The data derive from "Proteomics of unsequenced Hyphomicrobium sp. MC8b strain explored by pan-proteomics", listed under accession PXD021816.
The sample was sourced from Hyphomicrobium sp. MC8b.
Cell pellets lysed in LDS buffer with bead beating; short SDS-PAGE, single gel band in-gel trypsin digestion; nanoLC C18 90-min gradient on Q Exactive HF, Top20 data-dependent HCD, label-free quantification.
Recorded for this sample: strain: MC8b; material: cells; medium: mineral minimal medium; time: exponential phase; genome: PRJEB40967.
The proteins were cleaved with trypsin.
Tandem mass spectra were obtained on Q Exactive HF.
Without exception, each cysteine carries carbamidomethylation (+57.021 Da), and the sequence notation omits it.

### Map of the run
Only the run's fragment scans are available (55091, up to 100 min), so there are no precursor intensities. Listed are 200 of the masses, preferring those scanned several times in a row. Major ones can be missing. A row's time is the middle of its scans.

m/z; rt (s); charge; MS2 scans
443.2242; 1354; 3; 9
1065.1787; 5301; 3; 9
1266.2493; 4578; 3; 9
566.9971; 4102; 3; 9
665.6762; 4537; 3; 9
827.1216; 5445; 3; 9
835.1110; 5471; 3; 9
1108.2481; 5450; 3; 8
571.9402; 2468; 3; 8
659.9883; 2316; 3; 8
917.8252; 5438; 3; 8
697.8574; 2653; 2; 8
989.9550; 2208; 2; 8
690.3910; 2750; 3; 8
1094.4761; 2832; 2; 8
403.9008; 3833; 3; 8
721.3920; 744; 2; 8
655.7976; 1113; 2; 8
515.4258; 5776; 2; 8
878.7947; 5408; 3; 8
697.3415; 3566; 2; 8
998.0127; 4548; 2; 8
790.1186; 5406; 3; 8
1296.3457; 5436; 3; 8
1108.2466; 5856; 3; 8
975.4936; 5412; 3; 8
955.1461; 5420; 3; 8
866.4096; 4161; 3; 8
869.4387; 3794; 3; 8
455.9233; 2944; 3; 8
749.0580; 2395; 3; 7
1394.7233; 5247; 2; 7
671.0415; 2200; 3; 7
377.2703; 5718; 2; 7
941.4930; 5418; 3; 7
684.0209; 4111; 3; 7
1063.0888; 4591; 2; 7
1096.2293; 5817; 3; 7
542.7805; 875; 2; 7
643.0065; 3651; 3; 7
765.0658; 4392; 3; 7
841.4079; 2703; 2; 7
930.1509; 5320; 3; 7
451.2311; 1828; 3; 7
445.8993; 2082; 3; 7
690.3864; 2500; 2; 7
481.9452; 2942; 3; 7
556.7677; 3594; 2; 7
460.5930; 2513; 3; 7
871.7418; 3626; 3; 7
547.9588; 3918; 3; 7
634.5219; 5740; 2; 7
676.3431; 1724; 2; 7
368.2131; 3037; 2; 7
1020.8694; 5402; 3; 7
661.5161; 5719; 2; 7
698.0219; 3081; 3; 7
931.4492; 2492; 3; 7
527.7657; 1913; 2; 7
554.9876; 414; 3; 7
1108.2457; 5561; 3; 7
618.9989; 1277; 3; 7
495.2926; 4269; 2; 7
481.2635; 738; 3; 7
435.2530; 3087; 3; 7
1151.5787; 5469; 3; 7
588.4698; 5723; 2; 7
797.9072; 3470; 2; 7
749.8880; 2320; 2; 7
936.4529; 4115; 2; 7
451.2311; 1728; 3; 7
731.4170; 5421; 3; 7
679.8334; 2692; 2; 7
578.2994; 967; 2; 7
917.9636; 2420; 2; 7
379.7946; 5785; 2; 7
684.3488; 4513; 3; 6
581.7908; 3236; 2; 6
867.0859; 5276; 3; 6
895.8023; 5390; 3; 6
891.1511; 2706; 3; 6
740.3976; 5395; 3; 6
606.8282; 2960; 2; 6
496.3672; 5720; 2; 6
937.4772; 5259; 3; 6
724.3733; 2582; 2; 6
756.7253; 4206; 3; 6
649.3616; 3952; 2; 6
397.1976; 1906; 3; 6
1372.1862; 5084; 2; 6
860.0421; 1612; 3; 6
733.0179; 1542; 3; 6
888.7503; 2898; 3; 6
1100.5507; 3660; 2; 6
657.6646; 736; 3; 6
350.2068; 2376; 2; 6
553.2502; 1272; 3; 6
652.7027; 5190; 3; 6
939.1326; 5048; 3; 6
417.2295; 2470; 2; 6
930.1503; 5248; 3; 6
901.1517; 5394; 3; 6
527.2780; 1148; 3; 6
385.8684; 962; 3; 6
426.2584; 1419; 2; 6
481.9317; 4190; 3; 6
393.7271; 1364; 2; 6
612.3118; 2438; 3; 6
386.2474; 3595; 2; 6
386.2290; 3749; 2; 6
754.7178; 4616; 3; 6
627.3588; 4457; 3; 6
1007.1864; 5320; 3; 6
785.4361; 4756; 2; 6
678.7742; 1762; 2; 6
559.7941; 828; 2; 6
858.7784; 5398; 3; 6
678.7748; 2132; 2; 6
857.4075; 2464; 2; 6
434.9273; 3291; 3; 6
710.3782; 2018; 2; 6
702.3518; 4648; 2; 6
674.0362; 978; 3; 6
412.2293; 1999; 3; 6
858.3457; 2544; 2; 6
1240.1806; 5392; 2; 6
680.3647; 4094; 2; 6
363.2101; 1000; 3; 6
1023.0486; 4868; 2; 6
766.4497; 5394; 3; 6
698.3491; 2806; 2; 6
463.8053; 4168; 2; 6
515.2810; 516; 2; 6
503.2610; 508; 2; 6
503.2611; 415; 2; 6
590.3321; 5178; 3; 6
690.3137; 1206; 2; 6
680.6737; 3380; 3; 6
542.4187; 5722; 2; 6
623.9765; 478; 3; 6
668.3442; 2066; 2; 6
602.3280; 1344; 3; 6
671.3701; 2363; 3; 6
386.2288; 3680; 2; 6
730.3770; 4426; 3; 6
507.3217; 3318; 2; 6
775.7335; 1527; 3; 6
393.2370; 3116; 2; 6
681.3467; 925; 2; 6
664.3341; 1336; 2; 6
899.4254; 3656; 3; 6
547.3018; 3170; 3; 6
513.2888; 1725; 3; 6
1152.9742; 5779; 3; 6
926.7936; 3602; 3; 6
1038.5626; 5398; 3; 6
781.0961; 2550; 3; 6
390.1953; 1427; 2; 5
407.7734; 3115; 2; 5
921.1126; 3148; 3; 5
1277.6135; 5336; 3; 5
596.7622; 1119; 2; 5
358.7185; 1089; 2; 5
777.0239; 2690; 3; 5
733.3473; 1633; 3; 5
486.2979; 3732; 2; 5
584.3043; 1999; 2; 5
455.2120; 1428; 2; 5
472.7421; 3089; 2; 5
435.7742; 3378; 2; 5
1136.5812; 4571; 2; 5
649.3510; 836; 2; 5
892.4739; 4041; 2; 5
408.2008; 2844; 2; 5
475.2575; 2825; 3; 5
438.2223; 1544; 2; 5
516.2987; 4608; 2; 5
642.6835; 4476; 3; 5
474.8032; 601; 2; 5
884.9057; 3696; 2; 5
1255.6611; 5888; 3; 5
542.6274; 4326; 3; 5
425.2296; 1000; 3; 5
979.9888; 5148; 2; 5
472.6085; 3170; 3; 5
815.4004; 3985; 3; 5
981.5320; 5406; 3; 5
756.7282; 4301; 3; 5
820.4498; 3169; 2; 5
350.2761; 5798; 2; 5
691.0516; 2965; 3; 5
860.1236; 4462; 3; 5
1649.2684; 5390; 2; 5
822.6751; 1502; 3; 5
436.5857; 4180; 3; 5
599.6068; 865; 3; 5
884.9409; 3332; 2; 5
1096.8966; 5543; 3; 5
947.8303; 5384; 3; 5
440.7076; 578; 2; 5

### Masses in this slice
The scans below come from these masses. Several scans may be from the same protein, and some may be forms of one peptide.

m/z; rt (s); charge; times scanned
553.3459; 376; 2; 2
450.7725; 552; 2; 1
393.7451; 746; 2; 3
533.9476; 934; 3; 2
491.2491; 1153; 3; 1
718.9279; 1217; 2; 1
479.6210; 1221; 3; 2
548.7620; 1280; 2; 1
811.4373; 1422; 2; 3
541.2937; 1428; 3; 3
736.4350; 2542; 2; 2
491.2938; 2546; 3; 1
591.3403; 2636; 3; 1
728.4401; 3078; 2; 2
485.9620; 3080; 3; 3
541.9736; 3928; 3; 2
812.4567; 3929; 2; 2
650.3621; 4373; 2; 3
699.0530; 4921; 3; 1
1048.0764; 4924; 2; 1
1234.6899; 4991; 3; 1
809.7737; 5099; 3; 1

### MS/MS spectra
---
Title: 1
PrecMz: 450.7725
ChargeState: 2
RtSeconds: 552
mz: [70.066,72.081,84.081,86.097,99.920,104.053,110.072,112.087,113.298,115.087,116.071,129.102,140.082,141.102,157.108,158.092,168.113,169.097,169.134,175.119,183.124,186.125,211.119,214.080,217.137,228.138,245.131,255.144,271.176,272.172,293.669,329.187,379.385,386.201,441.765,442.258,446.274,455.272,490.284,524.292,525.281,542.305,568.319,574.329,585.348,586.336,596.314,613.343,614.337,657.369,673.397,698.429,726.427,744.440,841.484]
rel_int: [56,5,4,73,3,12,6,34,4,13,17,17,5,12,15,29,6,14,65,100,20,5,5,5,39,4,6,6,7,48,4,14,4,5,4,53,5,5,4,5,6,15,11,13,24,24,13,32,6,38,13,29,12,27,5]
Best hit: RAVQSALR
Est. probability: 0.99
Annotated peaks: 175.12 y1, 446.27 y4, 574.33 y5, 673.40 y6, 744.44 y7, 455.27 b4, 228.14 b4^2, 542.31 b5, 613.34 b6, 726.43 b7, 157.11 y1-H2O, 158.09 y1-NH3, 271.18 y2-NH3, 211.12 b2-NH3, 524.29 b5-H2O, 525.28 b5-NH3, 596.31 b6-NH3, 585.35 a6, 698.43 a7, 441.77 p-H2O^2, 442.26 p-NH3^2, 386.20 int. AVQS, 72.08 imm V, 86.10 imm L/I, 112.09 imm R-NH3

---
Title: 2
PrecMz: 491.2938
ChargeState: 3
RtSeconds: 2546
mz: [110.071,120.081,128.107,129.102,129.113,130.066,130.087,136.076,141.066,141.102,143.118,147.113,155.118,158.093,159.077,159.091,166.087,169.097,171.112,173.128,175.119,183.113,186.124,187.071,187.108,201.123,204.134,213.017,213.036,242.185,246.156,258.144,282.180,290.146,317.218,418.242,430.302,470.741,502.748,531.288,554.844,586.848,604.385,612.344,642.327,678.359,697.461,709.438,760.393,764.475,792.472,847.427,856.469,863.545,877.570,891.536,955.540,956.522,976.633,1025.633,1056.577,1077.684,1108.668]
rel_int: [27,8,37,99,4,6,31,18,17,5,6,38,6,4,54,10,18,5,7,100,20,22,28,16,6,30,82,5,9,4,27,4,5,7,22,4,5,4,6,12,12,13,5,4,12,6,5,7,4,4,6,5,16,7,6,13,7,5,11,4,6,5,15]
Best hit: VTVM(ox)TARPGILIGK
Est. probability: 0.99
Annotated peaks: 147.11 y1, 204.13 y2, 317.22 y3, 430.30 y4, 697.46 y7, 586.85 y11^2, 201.12 b2, 129.10 y1-H2O, 130.09 y1-NH3, 186.12 y2-H2O, 187.11 y2-NH3, 554.84 y11-CH4SO^2, 183.11 b2-H2O, 282.18 b3-H2O, 173.13 a2, 129.11 imm R

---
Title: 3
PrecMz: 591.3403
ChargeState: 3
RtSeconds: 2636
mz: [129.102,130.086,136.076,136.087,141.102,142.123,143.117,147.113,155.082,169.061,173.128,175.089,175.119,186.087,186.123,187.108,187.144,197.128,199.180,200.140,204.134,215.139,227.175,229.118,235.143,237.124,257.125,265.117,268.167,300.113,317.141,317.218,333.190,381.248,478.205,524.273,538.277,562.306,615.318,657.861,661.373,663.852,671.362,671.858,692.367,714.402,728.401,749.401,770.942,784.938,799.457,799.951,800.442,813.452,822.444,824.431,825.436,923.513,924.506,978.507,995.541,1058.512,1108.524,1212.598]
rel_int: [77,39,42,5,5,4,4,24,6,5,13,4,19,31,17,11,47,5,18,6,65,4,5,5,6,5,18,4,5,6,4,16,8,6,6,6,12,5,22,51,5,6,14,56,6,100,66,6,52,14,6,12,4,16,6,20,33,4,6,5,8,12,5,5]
Relative to scan 2, the neutral mass is about 300.14 Da heavier. The peaks in common include that scan's y1, y2 and y3.
Best hit: CRVTVMTARPGILIGK
Est. probability: 0.90
Annotated peaks: 147.11 y1, 204.13 y2, 317.22 y3, 317.14 b2, 538.28 b9^2, 615.32 b11^2, 671.86 b12^2, 728.40 b13^2, 784.94 b14^2, 813.45 b15^2, 129.10 y1-H2O, 130.09 y1-NH3, 186.12 y2-H2O, 187.11 y2-NH3, 300.11 b2-NH3, 1058.51 b9-NH3, 1212.60 b11-NH3, 268.17 int. PGI, 381.25 int. PGIL

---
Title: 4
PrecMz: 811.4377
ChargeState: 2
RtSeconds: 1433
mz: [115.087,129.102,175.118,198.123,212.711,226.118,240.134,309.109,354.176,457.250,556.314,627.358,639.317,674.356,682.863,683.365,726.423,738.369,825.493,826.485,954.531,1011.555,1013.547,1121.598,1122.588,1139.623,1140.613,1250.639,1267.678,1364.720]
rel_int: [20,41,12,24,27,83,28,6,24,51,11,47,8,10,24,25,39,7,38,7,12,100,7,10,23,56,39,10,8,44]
Best hit: EKPQQGEVVAVGPGAR
Est. probability: 0.99
Annotated peaks: 175.12 y1, 457.25 y5, 556.31 y6, 627.36 y7, 726.42 y8, 825.49 y9, 954.53 y10, 1011.56 y11, 1139.62 y12, 1267.68 y13, 1364.72 y14, 682.86 y14^2, 1121.60 y12-H2O, 1122.59 y12-NH3, 1250.64 y13-NH3, 674.36 y14-NH3^2, 240.13 b2-H2O, 198.12 int. PQ-CO, 226.12 int. PQ, 354.18 int. PQQ, 683.37 y14^2 isotope

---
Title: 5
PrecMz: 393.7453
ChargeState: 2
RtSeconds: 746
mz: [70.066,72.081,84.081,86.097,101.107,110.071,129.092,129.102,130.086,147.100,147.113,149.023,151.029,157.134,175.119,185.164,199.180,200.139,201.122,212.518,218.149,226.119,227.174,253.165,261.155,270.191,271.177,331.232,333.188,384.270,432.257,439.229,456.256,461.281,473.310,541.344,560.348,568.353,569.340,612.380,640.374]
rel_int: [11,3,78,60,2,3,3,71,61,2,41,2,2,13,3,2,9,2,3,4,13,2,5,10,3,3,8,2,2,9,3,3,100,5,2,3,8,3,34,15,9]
Best hit: LRADLAK
Est. probability: 0.85
Annotated peaks: 147.11 y1, 218.15 y2, 331.23 y3, 270.19 b2, 456.26 b4, 569.34 b5, 640.37 b6, 129.10 y1-H2O, 130.09 y1-NH3, 200.14 y2-H2O, 201.12 y2-NH3, 253.17 b2-NH3, 439.23 b4-NH3, 541.34 a5, 612.38 a6, 84.08 imm K-NH3, 86.10 imm L/I, 101.11 imm K

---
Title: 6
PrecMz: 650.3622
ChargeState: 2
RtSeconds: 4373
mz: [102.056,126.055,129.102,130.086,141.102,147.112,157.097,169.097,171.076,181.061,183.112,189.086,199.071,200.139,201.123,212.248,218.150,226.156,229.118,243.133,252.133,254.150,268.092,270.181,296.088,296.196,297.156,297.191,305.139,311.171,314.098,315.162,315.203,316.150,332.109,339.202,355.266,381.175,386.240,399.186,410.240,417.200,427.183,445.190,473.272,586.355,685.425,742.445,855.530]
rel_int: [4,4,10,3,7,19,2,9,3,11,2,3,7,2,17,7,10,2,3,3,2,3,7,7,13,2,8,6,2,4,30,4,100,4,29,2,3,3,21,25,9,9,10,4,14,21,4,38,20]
Best hit: ESDILGVLSAPAK
Est. probability: 0.99
Annotated peaks: 147.11 y1, 218.15 y2, 315.20 y3, 386.24 y4, 473.27 y5, 586.36 y6, 685.43 y7, 742.45 y8, 855.53 y9, 332.11 b3, 445.19 b4, 129.10 y1-H2O, 130.09 y1-NH3, 200.14 y2-H2O, 201.12 y2-NH3, 297.19 y3-H2O, 199.07 b2-H2O, 314.10 b3-H2O, 427.18 b4-H2O, 102.06 a1, 189.09 a2, 417.20 a4, 141.10 int. AP-CO, 157.10 int. GV, 169.10 int. AP, 229.12 int. DI, 270.18 int. LGV, 316.15 int. SDI

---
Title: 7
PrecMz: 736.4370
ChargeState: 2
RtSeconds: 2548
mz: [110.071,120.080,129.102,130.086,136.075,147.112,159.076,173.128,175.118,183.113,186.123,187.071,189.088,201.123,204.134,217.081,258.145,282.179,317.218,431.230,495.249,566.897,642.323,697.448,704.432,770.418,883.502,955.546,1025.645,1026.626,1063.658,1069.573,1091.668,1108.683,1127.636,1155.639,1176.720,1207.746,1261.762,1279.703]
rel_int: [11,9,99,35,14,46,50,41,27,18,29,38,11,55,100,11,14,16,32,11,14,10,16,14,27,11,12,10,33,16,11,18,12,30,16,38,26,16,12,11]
Same neutral mass as scan 2, in a different charge state and at about the same time. Shared peaks include that scan's b2, y1, y2 and y3.
Best hit: VTVM(ox)TARPGILIGK
Est. probability: 0.90
Annotated peaks: 147.11 y1, 204.13 y2, 317.22 y3, 1025.65 y10, 201.12 b2, 129.10 y1-H2O, 130.09 y1-NH3, 186.12 y2-H2O, 1108.68 y11-CH4SO, 1207.75 y12-CH4SO, 183.11 b2-H2O, 282.18 b3-H2O, 1261.76 b13-CH4SO, 173.13 a2, 704.43 p-CH4SO^2

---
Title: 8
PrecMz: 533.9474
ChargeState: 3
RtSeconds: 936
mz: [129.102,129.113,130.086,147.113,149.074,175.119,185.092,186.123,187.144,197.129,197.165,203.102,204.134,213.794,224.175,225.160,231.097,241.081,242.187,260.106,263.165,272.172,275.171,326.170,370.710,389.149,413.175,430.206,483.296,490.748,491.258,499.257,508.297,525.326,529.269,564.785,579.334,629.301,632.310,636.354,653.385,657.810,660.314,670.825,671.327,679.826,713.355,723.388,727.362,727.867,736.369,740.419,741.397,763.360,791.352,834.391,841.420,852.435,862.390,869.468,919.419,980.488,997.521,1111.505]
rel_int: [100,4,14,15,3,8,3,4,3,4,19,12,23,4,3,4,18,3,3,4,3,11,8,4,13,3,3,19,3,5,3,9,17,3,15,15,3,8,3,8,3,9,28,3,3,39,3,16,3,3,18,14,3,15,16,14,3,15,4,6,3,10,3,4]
Best hit: KLTEMQESGAPRPR
Est. probability: 0.99
Annotated peaks: 175.12 y1, 272.17 y2, 525.33 y4, 263.17 y4^2, 653.39 y6, 740.42 y7, 370.71 y7^2, 869.47 y8, 997.52 y9, 499.26 y9^2, 564.79 y10^2, 629.30 y11^2, 679.83 y12^2, 736.37 y13^2, 242.19 b2, 713.36 b13^2, 508.30 y4-NH3, 579.33 y5-NH3, 636.35 y6-NH3, 723.39 y7-NH3, 852.44 y8-NH3, 980.49 y9-NH3, 490.75 y9-NH3^2, 670.83 y12-H2O^2, 671.33 y12-NH3^2, 727.36 y13-H2O^2, 727.87 y13-NH3^2, 224.18 b2-H2O, 225.16 b2-NH3, 389.15 int. EMQ, 129.11 imm R
Another precursor seems to contribute: RGTDVMMAGK (2+), giving 147.11 y1, 204.13 y2, 275.17 y3, 430.21 b4, 529.27 b5, 660.31 b6, 791.35 b7, 862.39 b8

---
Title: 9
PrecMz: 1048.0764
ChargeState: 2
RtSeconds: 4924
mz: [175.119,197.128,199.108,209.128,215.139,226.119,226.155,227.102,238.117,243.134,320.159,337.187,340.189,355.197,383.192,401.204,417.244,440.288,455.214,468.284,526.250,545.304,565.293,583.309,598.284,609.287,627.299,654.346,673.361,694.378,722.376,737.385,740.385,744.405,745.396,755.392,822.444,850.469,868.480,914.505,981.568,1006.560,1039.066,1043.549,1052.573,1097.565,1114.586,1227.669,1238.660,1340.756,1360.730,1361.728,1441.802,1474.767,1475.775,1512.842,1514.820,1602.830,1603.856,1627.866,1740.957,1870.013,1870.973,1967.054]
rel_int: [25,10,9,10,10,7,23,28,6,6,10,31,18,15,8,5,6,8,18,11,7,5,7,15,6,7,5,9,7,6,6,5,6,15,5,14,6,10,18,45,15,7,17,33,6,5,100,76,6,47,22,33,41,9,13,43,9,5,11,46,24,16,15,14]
Best hit: KPEIDATLIAEGIAQQLER
Est. probability: 0.99
Annotated peaks: 175.12 y1, 417.24 y3, 545.30 y4, 673.36 y5, 744.41 y6, 914.51 y8, 1043.55 y9, 1114.59 y10, 1227.67 y11, 1340.76 y12, 1441.80 y13, 1512.84 y14, 1627.87 y15, 1740.96 y16, 1870.01 y17, 1967.05 y18, 226.16 b2, 355.20 b3, 468.28 b4, 583.31 b5, 654.35 b6, 755.39 b7, 868.48 b8, 981.57 b9, 1238.66 b12, 1097.57 y10-NH3, 209.13 b2-NH3, 337.19 b3-H2O, 565.29 b5-H2O, 737.39 b7-H2O, 850.47 b8-H2O, 440.29 a4, 1039.07 p-H2O^2, 197.13 int. TL-H2O, 199.11 int. PE-CO, 215.14 int. TL, 227.10 int. PE, 243.13 int. EI, 340.19 int. PEI, 401.20 int. IDAT, 455.21 int. PEID, 526.25 int. PEIDA, 627.30 int. PEIDAT

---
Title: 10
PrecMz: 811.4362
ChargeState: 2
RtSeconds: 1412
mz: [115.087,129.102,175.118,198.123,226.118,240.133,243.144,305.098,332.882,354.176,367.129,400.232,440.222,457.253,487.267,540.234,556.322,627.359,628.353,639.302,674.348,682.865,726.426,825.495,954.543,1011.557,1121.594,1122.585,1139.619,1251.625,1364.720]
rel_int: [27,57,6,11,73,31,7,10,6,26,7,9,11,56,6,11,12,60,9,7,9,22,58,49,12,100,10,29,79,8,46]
The same precursor as scan 4 and at about the same time. Recurring here: that scan's y7, y8, y9, y10, y11, y12, y14 and y14^2.
Best hit: EKPQQGEVVAVGPGAR
Est. probability: 0.99
Annotated peaks: 175.12 y1, 400.23 y4, 457.25 y5, 556.32 y6, 627.36 y7, 726.43 y8, 825.50 y9, 954.54 y10, 1011.56 y11, 1139.62 y12, 1364.72 y14, 682.87 y14^2, 440.22 y5-NH3, 1121.59 y12-H2O, 1122.59 y12-NH3, 674.35 y14-NH3^2, 240.13 b2-H2O, 198.12 int. PQ-CO, 226.12 int. PQ, 354.18 int. PQQ

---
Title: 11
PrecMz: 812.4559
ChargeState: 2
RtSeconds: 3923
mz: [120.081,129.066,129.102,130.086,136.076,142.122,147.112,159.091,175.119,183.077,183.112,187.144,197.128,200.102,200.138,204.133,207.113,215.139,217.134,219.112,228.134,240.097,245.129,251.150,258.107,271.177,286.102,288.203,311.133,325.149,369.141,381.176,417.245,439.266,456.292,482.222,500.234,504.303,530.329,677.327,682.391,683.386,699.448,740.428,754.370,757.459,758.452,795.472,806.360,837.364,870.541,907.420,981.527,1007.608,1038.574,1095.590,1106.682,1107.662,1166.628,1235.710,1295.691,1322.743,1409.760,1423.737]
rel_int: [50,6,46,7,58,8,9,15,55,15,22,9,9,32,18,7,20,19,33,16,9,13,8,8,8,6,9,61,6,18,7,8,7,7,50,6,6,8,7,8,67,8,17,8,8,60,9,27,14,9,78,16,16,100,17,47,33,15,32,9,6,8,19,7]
Best hit: LTSSEVHLNILEIR
Est. probability: 0.99
Annotated peaks: 175.12 y1, 288.20 y2, 417.25 y3, 530.33 y4, 757.46 y6, 870.54 y7, 504.30 y8^2, 1235.71 y10, 1322.74 y11, 215.14 b2, 754.37 b7, 271.18 y2-NH3, 740.43 y6-NH3, 197.13 b2-H2O, 500.23 b5-H2O, 187.14 a2
Another precursor seems to contribute: AQEQAGGWLPEPAIR (2+), giving 200.10 b2, 456.29 y4, 682.39 y6, 795.47 y7, 1038.57 y9, 1095.59 y10, 1166.63 y11, 1423.74 y13

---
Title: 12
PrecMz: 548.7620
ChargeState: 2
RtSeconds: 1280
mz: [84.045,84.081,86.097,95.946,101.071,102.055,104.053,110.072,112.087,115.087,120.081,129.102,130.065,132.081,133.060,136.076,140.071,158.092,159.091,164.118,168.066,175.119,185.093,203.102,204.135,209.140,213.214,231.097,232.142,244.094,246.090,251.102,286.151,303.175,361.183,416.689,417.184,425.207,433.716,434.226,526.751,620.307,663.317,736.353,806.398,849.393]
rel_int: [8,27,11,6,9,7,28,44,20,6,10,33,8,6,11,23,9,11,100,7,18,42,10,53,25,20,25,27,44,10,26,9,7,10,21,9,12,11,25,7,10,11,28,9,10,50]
Best hit: TEWYREGR
Est. probability: 0.98
Annotated peaks: 175.12 y1, 232.14 y2, 361.18 y3, 433.72 y6^2, 231.10 b2, 417.18 b3, 736.35 b5, 158.09 y1-NH3, 663.32 y5-NH3, 849.39 y6-NH3, 425.21 y6-NH3^2, 203.10 a2, 286.15 int. RE, 84.05 imm E-H2O, 102.06 imm E, 112.09 imm R-NH3, 136.08 imm Y, 159.09 imm W

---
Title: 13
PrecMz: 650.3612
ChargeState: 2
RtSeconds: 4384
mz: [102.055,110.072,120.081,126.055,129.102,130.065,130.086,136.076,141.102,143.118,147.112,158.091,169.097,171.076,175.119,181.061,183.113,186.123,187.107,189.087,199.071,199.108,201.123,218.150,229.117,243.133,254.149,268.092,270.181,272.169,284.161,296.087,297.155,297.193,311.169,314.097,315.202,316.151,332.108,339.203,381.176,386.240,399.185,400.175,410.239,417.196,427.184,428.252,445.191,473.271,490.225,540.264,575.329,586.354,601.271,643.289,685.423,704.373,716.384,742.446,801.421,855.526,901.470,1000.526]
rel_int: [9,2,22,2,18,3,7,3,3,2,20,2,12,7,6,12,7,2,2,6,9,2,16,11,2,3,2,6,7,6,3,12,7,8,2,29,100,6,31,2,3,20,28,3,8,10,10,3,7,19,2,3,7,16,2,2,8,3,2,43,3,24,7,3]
Same precursor as scan 6 and at about the same time. The peaks in common include scan 6's y2, y3, y4, y5, y6, y7, y8 and y9.
Best hit: ESDILGVLSAPAK
Est. probability: 0.99
Annotated peaks: 147.11 y1, 218.15 y2, 315.20 y3, 386.24 y4, 473.27 y5, 586.35 y6, 685.42 y7, 742.45 y8, 855.53 y9, 332.11 b3, 445.19 b4, 129.10 y1-H2O, 130.09 y1-NH3, 201.12 y2-NH3, 297.19 y3-H2O, 199.07 b2-H2O, 314.10 b3-H2O, 427.18 b4-H2O, 540.26 b5-H2O, 102.06 a1, 189.09 a2, 417.20 a4, 141.10 int. AP-CO, 169.10 int. AP, 229.12 int. DI, 270.18 int. LGV, 316.15 int. SDI

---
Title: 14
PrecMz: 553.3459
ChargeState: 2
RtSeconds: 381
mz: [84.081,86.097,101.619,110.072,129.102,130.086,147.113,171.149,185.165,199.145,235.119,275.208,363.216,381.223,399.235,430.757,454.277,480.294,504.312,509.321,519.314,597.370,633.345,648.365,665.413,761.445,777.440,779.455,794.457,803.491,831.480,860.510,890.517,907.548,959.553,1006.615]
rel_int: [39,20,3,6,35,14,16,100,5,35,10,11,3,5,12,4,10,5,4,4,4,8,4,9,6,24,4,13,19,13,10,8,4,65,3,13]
Best hit: VVIERPHKK
Est. probability: 0.99
Annotated peaks: 147.11 y1, 275.21 y2, 509.32 y4, 665.41 y5, 794.46 y6, 907.55 y7, 454.28 y7^2, 1006.62 y8, 199.15 b2, 597.37 b5, 831.48 b7, 480.29 b8^2, 129.10 y1-H2O, 130.09 y1-NH3, 777.44 y6-NH3, 890.52 y7-NH3, 171.15 a2, 803.49 a7, 235.12 int. PH, 363.22 int. PHK, 381.22 int. IER-H2O, 399.24 int. IER, 519.31 int. RPHK, 84.08 imm K-NH3, 86.10 imm L/I, 110.07 imm H

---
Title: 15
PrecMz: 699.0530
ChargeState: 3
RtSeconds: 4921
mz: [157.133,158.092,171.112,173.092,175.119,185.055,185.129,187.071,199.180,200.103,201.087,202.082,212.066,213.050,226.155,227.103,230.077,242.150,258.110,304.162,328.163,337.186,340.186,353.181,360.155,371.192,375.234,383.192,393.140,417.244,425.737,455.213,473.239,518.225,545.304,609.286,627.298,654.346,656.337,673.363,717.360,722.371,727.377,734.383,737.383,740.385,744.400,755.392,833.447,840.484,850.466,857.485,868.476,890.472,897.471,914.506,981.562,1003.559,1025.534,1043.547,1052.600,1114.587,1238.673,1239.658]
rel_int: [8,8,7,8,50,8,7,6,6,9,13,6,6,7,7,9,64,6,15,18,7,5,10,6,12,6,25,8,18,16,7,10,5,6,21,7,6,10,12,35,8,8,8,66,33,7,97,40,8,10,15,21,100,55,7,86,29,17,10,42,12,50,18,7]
Same neutral mass as scan 9, in a different charge state and at about the same time. The peaks in common include that scan's y1, y3, y4, y5, y6, y8, y9 and y10.
Best hit: KPEIDATLIAEGIAQQLER
Est. probability: 0.99
Annotated peaks: 175.12 y1, 304.16 y2, 417.24 y3, 545.30 y4, 673.36 y5, 337.19 y5^2, 744.40 y6, 857.49 y7, 914.51 y8, 1043.55 y9, 1114.59 y10, 226.16 b2, 654.35 b6, 755.39 b7, 868.48 b8, 981.56 b9, 1052.60 b10, 1238.67 b12, 158.09 y1-NH3, 656.34 y5-NH3, 727.38 y6-NH3, 897.47 y8-NH3, 1025.53 y9-H2O, 737.38 b7-H2O, 850.47 b8-H2O, 425.74 b8-H2O^2, 840.48 a8, 157.13 int. IA-CO, 171.11 int. GI, 173.09 int. AT, 185.13 int. IA, 187.07 int. DA, 200.10 int. AQ, 201.09 int. AE, 227.10 int. PE, 242.15 int. QL, 258.11 int. AEG, 328.16 int. AQQ, 340.19 int. PEI, 353.18 int. QLE-H2O, 371.19 int. QLE, 455.21 int. PEID, 627.30 int. PEIDAT
Another precursor seems to contribute: DNYLGVPFDLSR (2+), giving 230.08 b2, 375.23 y3, 393.14 b3, 734.38 y6, 833.45 y7, 890.47 y8, 1003.56 y9

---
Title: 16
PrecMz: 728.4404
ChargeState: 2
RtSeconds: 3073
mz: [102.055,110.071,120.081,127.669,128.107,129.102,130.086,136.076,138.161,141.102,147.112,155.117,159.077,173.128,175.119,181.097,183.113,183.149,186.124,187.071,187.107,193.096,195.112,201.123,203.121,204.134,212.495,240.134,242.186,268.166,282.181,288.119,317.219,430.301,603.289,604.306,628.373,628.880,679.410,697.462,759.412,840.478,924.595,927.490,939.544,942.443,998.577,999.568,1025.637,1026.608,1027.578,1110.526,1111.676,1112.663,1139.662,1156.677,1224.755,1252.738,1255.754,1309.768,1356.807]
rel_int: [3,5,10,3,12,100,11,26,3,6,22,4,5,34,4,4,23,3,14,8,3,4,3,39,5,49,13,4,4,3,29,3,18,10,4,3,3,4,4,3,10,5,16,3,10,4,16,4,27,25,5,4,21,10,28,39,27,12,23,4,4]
Compared with scan 7, this peptide measures about 15.99 Da lighter. Shared peaks include that scan's b2, y1, y2, y3 and y10.
Best hit: VTVMTARPGILIGK
Est. probability: 0.99
Annotated peaks: 147.11 y1, 204.13 y2, 317.22 y3, 430.30 y4, 697.46 y7, 924.60 y9, 1025.64 y10, 1156.68 y11, 1255.75 y12, 628.37 y12^2, 1356.81 y13, 201.12 b2, 759.41 b7, 1139.66 b11, 1252.74 b12, 1309.77 b13, 129.10 y1-H2O, 130.09 y1-NH3, 186.12 y2-H2O, 187.11 y2-NH3, 183.11 b2-H2O, 282.18 b3-H2O, 173.13 a2, 268.17 int. PGI, 628.88 y12^2 isotope

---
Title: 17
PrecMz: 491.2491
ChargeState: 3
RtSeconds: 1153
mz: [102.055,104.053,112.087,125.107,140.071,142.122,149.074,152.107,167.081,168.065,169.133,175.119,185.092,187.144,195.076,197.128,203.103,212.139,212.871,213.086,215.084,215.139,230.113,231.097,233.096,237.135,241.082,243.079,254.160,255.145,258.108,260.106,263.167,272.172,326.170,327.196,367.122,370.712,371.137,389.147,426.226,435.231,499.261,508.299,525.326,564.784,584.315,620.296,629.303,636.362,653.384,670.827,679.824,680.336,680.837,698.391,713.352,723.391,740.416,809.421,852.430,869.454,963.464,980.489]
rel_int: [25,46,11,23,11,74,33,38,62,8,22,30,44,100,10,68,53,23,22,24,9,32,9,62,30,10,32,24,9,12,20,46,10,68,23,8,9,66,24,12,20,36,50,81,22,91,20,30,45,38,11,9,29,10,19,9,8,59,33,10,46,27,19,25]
Against scan 8, the neutral mass is about 128.09 Da lighter. Shared peaks include that scan's y6, y7, y7^2, y8, y9^2, y10^2, y11^2 and y12^2.
Best hit: LTEMQESGAPRPR
Est. probability: 0.99
Annotated peaks: 175.12 y1, 272.17 y2, 525.33 y4, 263.17 y4^2, 653.38 y6, 327.20 y6^2, 740.42 y7, 370.71 y7^2, 869.45 y8, 435.23 y8^2, 499.26 y9^2, 564.78 y10^2, 629.30 y11^2, 679.82 y12^2, 215.14 b2, 254.16 y2-H2O, 255.15 y2-NH3, 508.30 y4-NH3, 636.36 y6-NH3, 723.39 y7-NH3, 852.43 y8-NH3, 426.23 y8-H2O^2, 980.49 y9-NH3, 620.30 y11-H2O^2, 670.83 y12-H2O^2, 197.13 b2-H2O, 326.17 b3-H2O, 187.14 a2, 203.10 int. TE-CO, 213.09 int. TE-H2O, 230.11 int. QE-CO, 231.10 int. TE, 258.11 int. QE, 260.11 int. MQ, 371.14 int. EMQ-H2O, 389.15 int. EMQ, 102.06 imm E, 104.05 imm M, 112.09 imm R-NH3

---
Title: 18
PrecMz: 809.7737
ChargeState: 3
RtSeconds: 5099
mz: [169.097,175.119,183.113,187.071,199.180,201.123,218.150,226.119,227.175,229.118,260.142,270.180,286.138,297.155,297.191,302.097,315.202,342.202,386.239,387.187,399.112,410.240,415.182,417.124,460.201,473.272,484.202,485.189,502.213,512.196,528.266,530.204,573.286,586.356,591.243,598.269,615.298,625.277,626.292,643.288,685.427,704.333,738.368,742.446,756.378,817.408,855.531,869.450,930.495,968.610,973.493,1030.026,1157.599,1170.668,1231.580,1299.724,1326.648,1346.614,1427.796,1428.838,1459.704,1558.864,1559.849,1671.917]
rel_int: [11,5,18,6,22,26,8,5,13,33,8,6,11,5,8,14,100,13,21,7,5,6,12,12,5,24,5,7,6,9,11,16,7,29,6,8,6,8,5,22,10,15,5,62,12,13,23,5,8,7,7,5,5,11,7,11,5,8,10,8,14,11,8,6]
Against scan 6, this peptide measures about 1127.59 Da heavier. Recurring here: that scan's y2, y3, y4, y5, y6, y7, y8 and y9. Shifted by that mass: scan 6's b3 to 1459.70 (b13 here).
Best hit: IDGEDLLIMKESDILGVLSAPAK
Est. probability: 0.99
Annotated peaks: 218.15 y2, 315.20 y3, 386.24 y4, 473.27 y5, 586.36 y6, 685.43 y7, 742.45 y8, 855.53 y9, 968.61 y10, 1170.67 y12, 1299.72 y13, 1427.80 y14, 1558.86 y15, 1671.92 y16, 1157.60 y22^2, 229.12 b2, 286.14 b3, 415.18 b4, 530.20 b5, 643.29 b6, 756.38 b7, 869.45 b8, 1459.70 b13, 297.19 y3-H2O, 512.20 b5-H2O, 625.28 b6-H2O, 738.37 b7-H2O, 1326.65 b12-H2O, 201.12 a2, 387.19 a4, 502.21 a5, 615.30 a6, 169.10 int. AP, 187.07 int. GE, 199.18 int. LL-CO, 227.18 int. LL, 260.14 int. MK, 270.18 int. LGV, 302.10 int. DGE, 342.20 int. DLL, 417.12 int. DGED, 460.20 int. KESD

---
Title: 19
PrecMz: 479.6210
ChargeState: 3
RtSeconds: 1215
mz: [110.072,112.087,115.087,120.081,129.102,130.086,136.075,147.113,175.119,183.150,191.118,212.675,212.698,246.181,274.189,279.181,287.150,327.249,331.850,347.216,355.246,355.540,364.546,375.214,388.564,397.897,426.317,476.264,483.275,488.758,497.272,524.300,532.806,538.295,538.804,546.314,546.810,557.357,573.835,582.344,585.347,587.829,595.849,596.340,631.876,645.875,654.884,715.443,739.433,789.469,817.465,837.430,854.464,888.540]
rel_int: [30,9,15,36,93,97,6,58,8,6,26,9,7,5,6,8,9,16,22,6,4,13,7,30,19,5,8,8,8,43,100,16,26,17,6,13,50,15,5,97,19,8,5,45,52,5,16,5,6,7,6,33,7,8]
Best hit: AFRPLHDRVVVK
Est. probability: 0.99
Annotated peaks: 147.11 y1, 246.18 y2, 715.44 y6, 375.21 b3, 585.35 b5, 837.43 b7, 497.27 b8^2, 546.81 b9^2, 596.34 b10^2, 645.88 b11^2, 129.10 y1-H2O, 130.09 y1-NH3, 488.76 b8-NH3^2, 538.30 b9-NH3^2, 587.83 b10-NH3^2, 191.12 a2, 347.22 a3, 557.36 a5, 355.25 int. RVV, 110.07 imm H, 112.09 imm R-NH3, 120.08 imm F

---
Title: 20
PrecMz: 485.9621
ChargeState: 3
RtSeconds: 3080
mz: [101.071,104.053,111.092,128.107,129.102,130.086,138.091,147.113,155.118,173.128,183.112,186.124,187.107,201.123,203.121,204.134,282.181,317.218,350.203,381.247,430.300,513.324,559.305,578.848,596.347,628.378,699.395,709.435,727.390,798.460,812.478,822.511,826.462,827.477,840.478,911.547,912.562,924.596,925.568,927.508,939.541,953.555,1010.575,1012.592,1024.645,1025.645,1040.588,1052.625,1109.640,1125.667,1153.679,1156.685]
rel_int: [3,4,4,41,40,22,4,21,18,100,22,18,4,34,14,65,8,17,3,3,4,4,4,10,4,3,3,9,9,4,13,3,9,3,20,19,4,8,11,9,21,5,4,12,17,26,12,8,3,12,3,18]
Same neutral mass as scan 16, in a different charge state and at about the same time. The peaks in common include that scan's y1, y2, y3, y4, y9, y10, y11 and y12^2.
Best hit: VTVMTARPGILIGK
Est. probability: 0.99
Annotated peaks: 147.11 y1, 204.13 y2, 317.22 y3, 430.30 y4, 924.60 y9, 1025.65 y10, 513.32 y10^2, 1156.69 y11, 578.85 y11^2, 628.38 y12^2, 201.12 b2, 129.10 y1-H2O, 130.09 y1-NH3, 186.12 y2-H2O, 187.11 y2-NH3, 183.11 b2-H2O, 282.18 b3-H2O, 173.13 a2, 381.25 int. PGIL, 104.05 imm M

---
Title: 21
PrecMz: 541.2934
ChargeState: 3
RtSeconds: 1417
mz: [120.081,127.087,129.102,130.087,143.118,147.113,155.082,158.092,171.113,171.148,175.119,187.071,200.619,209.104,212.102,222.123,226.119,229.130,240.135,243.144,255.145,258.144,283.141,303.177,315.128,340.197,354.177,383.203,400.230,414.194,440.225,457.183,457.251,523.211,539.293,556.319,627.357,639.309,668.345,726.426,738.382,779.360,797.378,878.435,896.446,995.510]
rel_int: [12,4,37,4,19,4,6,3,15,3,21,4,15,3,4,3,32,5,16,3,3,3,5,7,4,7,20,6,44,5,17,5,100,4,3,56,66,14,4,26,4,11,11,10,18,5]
Same neutral mass as scan 10, in a different charge state and at about the same time. Shared peaks include that scan's y1, y4, y5, y6, y7 and y8.
Best hit: EKPQQGEVVAVGPGAR
Est. probability: 0.99
Annotated peaks: 175.12 y1, 303.18 y3, 400.23 y4, 200.62 y4^2, 457.25 y5, 229.13 y5^2, 556.32 y6, 627.36 y7, 726.43 y8, 258.14 b2, 797.38 b7, 896.45 b8, 995.51 b9, 158.09 y1-NH3, 383.20 y4-NH3, 440.23 y5-NH3, 539.29 y6-NH3, 240.14 b2-H2O, 779.36 b7-H2O, 878.44 b8-H2O, 127.09 int. GP-CO, 143.12 int. VA-CO, 155.08 int. GP, 171.11 int. VA, 187.07 int. GE, 212.10 int. GPG, 226.12 int. PQ, 283.14 int. GPGA, 315.13 int. QGE, 354.18 int. PQQ, 639.31 int. PQQGEV

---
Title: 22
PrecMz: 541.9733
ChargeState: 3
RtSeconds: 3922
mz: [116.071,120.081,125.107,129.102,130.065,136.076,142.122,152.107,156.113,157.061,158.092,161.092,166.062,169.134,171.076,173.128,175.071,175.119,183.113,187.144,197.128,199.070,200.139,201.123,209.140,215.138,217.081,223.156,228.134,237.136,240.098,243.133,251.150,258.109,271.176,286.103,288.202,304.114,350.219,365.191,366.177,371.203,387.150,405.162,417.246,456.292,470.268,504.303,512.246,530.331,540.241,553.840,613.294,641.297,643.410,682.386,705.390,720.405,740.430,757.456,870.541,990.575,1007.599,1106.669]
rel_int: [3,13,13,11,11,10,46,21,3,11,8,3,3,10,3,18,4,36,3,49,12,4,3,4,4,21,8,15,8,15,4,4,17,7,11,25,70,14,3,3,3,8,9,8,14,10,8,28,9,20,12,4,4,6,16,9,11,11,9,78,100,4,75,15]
The same neutral mass as scan 11, in a different charge state and at about the same time. The peaks in common include that scan's b2, y1, y2, y3, y4, y6, y7 and y8^2.
Best hit: LTSSEVHLNILEIR
Est. probability: 0.99
Annotated peaks: 175.12 y1, 288.20 y2, 417.25 y3, 530.33 y4, 643.41 y5, 757.46 y6, 870.54 y7, 1007.60 y8, 504.30 y8^2, 1106.67 y9, 553.84 y9^2, 705.39 y12^2, 215.14 b2, 158.09 y1-NH3, 271.18 y2-NH3, 740.43 y6-NH3, 990.58 y8-NH3, 197.13 b2-H2O, 187.14 a2, 157.06 int. SS-H2O, 175.07 int. SS, 199.07 int. SE-H2O, 200.14 int. LN-CO, 209.14 int. VH-CO, 217.08 int. SE, 223.16 int. HL-CO, 228.13 int. LN, 237.14 int. VH, 243.13 int. LE, 251.15 int. HL, 286.10 int. SSE-H2O, 304.11 int. SSE, 350.22 int. VHL, 365.19 int. HLN, 366.18 int. EVH, 405.16 int. TSSE

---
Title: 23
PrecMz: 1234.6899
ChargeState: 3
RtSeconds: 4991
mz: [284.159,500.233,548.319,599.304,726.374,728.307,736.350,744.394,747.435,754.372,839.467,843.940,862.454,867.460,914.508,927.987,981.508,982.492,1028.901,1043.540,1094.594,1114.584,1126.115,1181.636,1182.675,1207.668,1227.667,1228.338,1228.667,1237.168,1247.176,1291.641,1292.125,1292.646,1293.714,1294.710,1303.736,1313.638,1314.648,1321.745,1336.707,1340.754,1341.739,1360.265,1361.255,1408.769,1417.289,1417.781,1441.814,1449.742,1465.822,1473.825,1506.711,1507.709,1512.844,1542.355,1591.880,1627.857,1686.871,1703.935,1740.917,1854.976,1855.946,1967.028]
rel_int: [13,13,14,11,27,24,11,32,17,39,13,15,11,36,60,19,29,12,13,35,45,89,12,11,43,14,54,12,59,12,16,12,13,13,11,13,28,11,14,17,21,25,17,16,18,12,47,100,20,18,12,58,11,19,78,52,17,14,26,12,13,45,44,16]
Best hit: LTSSEVHLNILEIRKPEIDATLIAEGIAQQLER selected as M+2
Est. probability: 0.99
Annotated peaks: 744.39 y6, 914.51 y8, 1043.54 y9, 1114.58 y10, 1227.67 y11, 1340.75 y12, 1441.81 y13, 1512.84 y14, 1627.86 y15, 1740.92 y16, 1967.03 y18, 1126.12 y20^2, 1182.68 y21^2, 1247.18 y22^2, 1303.74 y23^2, 1360.27 y24^2, 1417.29 y25^2, 1473.83 y26^2, 1542.36 y27^2, 1591.88 y28^2, 754.37 b7, 867.46 b8, 981.51 b9, 1094.59 b10, 1207.67 b11, 1336.71 b12, 1237.17 b22^2, 1293.71 b23^2, 839.47 y7-H2O, 862.45 y16-NH3^2, 1294.71 y23-H2O^2, 1408.77 y25-NH3^2, 284.16 b3-H2O, 500.23 b5-H2O, 599.30 b6-H2O, 736.35 b7-H2O, 1228.67 b22-NH3^2, 726.37 a7, 1228.34 p-NH3^3, 1417.78 y25^2 isotope

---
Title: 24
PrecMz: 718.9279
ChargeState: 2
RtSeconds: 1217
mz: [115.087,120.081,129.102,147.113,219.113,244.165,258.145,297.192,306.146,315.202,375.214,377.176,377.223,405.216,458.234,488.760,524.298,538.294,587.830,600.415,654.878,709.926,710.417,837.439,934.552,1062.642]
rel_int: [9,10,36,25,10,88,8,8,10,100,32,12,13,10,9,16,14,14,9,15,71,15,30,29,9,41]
The same neutral mass as scan 19, at another charge and at about the same time. The peaks in common include scan 19's b3, b7 and y1.
Best hit: AFRPLHDRVVVK
Est. probability: 0.90
Annotated peaks: 147.11 y1, 600.42 y5, 1062.64 y9, 219.11 b2, 375.21 b3, 837.44 b7, 129.10 y1-H2O, 488.76 b8-NH3^2, 538.29 b9-NH3^2, 587.83 b10-NH3^2, 709.93 p-H2O^2, 710.42 p-NH3^2, 120.08 imm F

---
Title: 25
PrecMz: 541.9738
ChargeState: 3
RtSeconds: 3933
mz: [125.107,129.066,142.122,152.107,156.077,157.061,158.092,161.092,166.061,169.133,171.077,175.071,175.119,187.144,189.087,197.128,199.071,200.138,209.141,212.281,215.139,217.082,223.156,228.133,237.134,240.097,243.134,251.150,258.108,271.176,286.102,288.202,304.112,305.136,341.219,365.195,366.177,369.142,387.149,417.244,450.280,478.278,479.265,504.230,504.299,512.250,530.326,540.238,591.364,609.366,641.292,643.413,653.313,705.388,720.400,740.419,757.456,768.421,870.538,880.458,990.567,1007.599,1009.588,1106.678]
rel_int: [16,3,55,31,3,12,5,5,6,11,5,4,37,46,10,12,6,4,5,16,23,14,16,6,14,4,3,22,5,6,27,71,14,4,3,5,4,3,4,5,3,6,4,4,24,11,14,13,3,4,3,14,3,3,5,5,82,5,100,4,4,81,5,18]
Same precursor as scan 22 and at about the same time. The peaks in common include scan 22's y3, y4, y5, y6, y7, y8, y8^2 and y12^2.
Best hit: LTSSEVHLNILEIR
Est. probability: 0.99
Annotated peaks: 175.12 y1, 288.20 y2, 417.24 y3, 530.33 y4, 643.41 y5, 757.46 y6, 870.54 y7, 1007.60 y8, 504.30 y8^2, 705.39 y12^2, 215.14 b2, 158.09 y1-NH3, 271.18 y2-NH3, 990.57 y8-NH3, 197.13 b2-H2O, 187.14 a2, 157.06 int. SS-H2O, 161.09 int. TS-CO, 171.08 int. TS-H2O, 175.07 int. SS, 189.09 int. TS, 199.07 int. SE-H2O, 200.14 int. LN-CO, 209.14 int. VH-CO, 217.08 int. SE, 223.16 int. HL-CO, 228.13 int. LN, 237.13 int. VH, 243.13 int. LE, 251.15 int. HL, 286.10 int. SSE-H2O, 304.11 int. SSE, 341.22 int. LNI, 365.20 int. HLN, 366.18 int. EVH, 478.28 int. HLNI

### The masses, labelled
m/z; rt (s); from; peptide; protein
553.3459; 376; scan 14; VVIERPHKK; rpsC
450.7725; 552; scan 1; RAVQSALR; rpsC
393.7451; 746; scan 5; LRADLAK; rpsC
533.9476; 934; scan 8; KLTEMQESGAPRPR; rpsC
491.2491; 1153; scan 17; LTEMQESGAPRPR; rpsC
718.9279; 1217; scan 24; AFRPLHDRVVVK; a variant or close relative of groES
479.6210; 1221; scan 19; AFRPLHDRVVVK; a variant or close relative of groES
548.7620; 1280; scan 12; TEWYREGR; rpsC
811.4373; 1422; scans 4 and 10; EKPQQGEVVAVGPGAR; groES
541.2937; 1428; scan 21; EKPQQGEVVAVGPGAR; groES
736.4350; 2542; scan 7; VTVM(ox)TARPGILIGK; rpsC
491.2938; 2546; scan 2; VTVM(ox)TARPGILIGK; rpsC
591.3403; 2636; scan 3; CRVTVMTARPGILIGK; rpsC
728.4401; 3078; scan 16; VTVMTARPGILIGK; rpsC
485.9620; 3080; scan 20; VTVMTARPGILIGK; rpsC
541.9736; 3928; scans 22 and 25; LTSSEVHLNILEIR; rpsC
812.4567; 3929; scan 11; LTSSEVHLNILEIR; rpsC
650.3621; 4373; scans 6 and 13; ESDILGVLSAPAK; groES
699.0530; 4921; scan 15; KPEIDATLIAEGIAQQLER; rpsC
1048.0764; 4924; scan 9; KPEIDATLIAEGIAQQLER; rpsC
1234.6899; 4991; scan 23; LTSSEVHLNILEIRKPEIDATLIAEGIAQQLER selected as M+2; rpsC
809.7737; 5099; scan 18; IDGEDLLIMKESDILGVLSAPAK; groES

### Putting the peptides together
- Scans 1, 2, 3, 5, 7, 8, 9, 11, 12, 14, 15, 16, 17, 20, 22, 23 and 25: 11 peptides of Small ribosomal subunit protein uS3 (rpsC, A0A1I7NCT6, Hyphomicrobium facile). These scans cover residues 55-79, 87-126, 136-143, 165-172 and 218-231 of its 280 residues.
- Scans 4, 6, 10, 13, 18, 19, 21 and 24: 4 peptides of Co-chaperonin GroES (groES, A0A1I7MY54, Hyphomicrobium facile) or of its close relatives.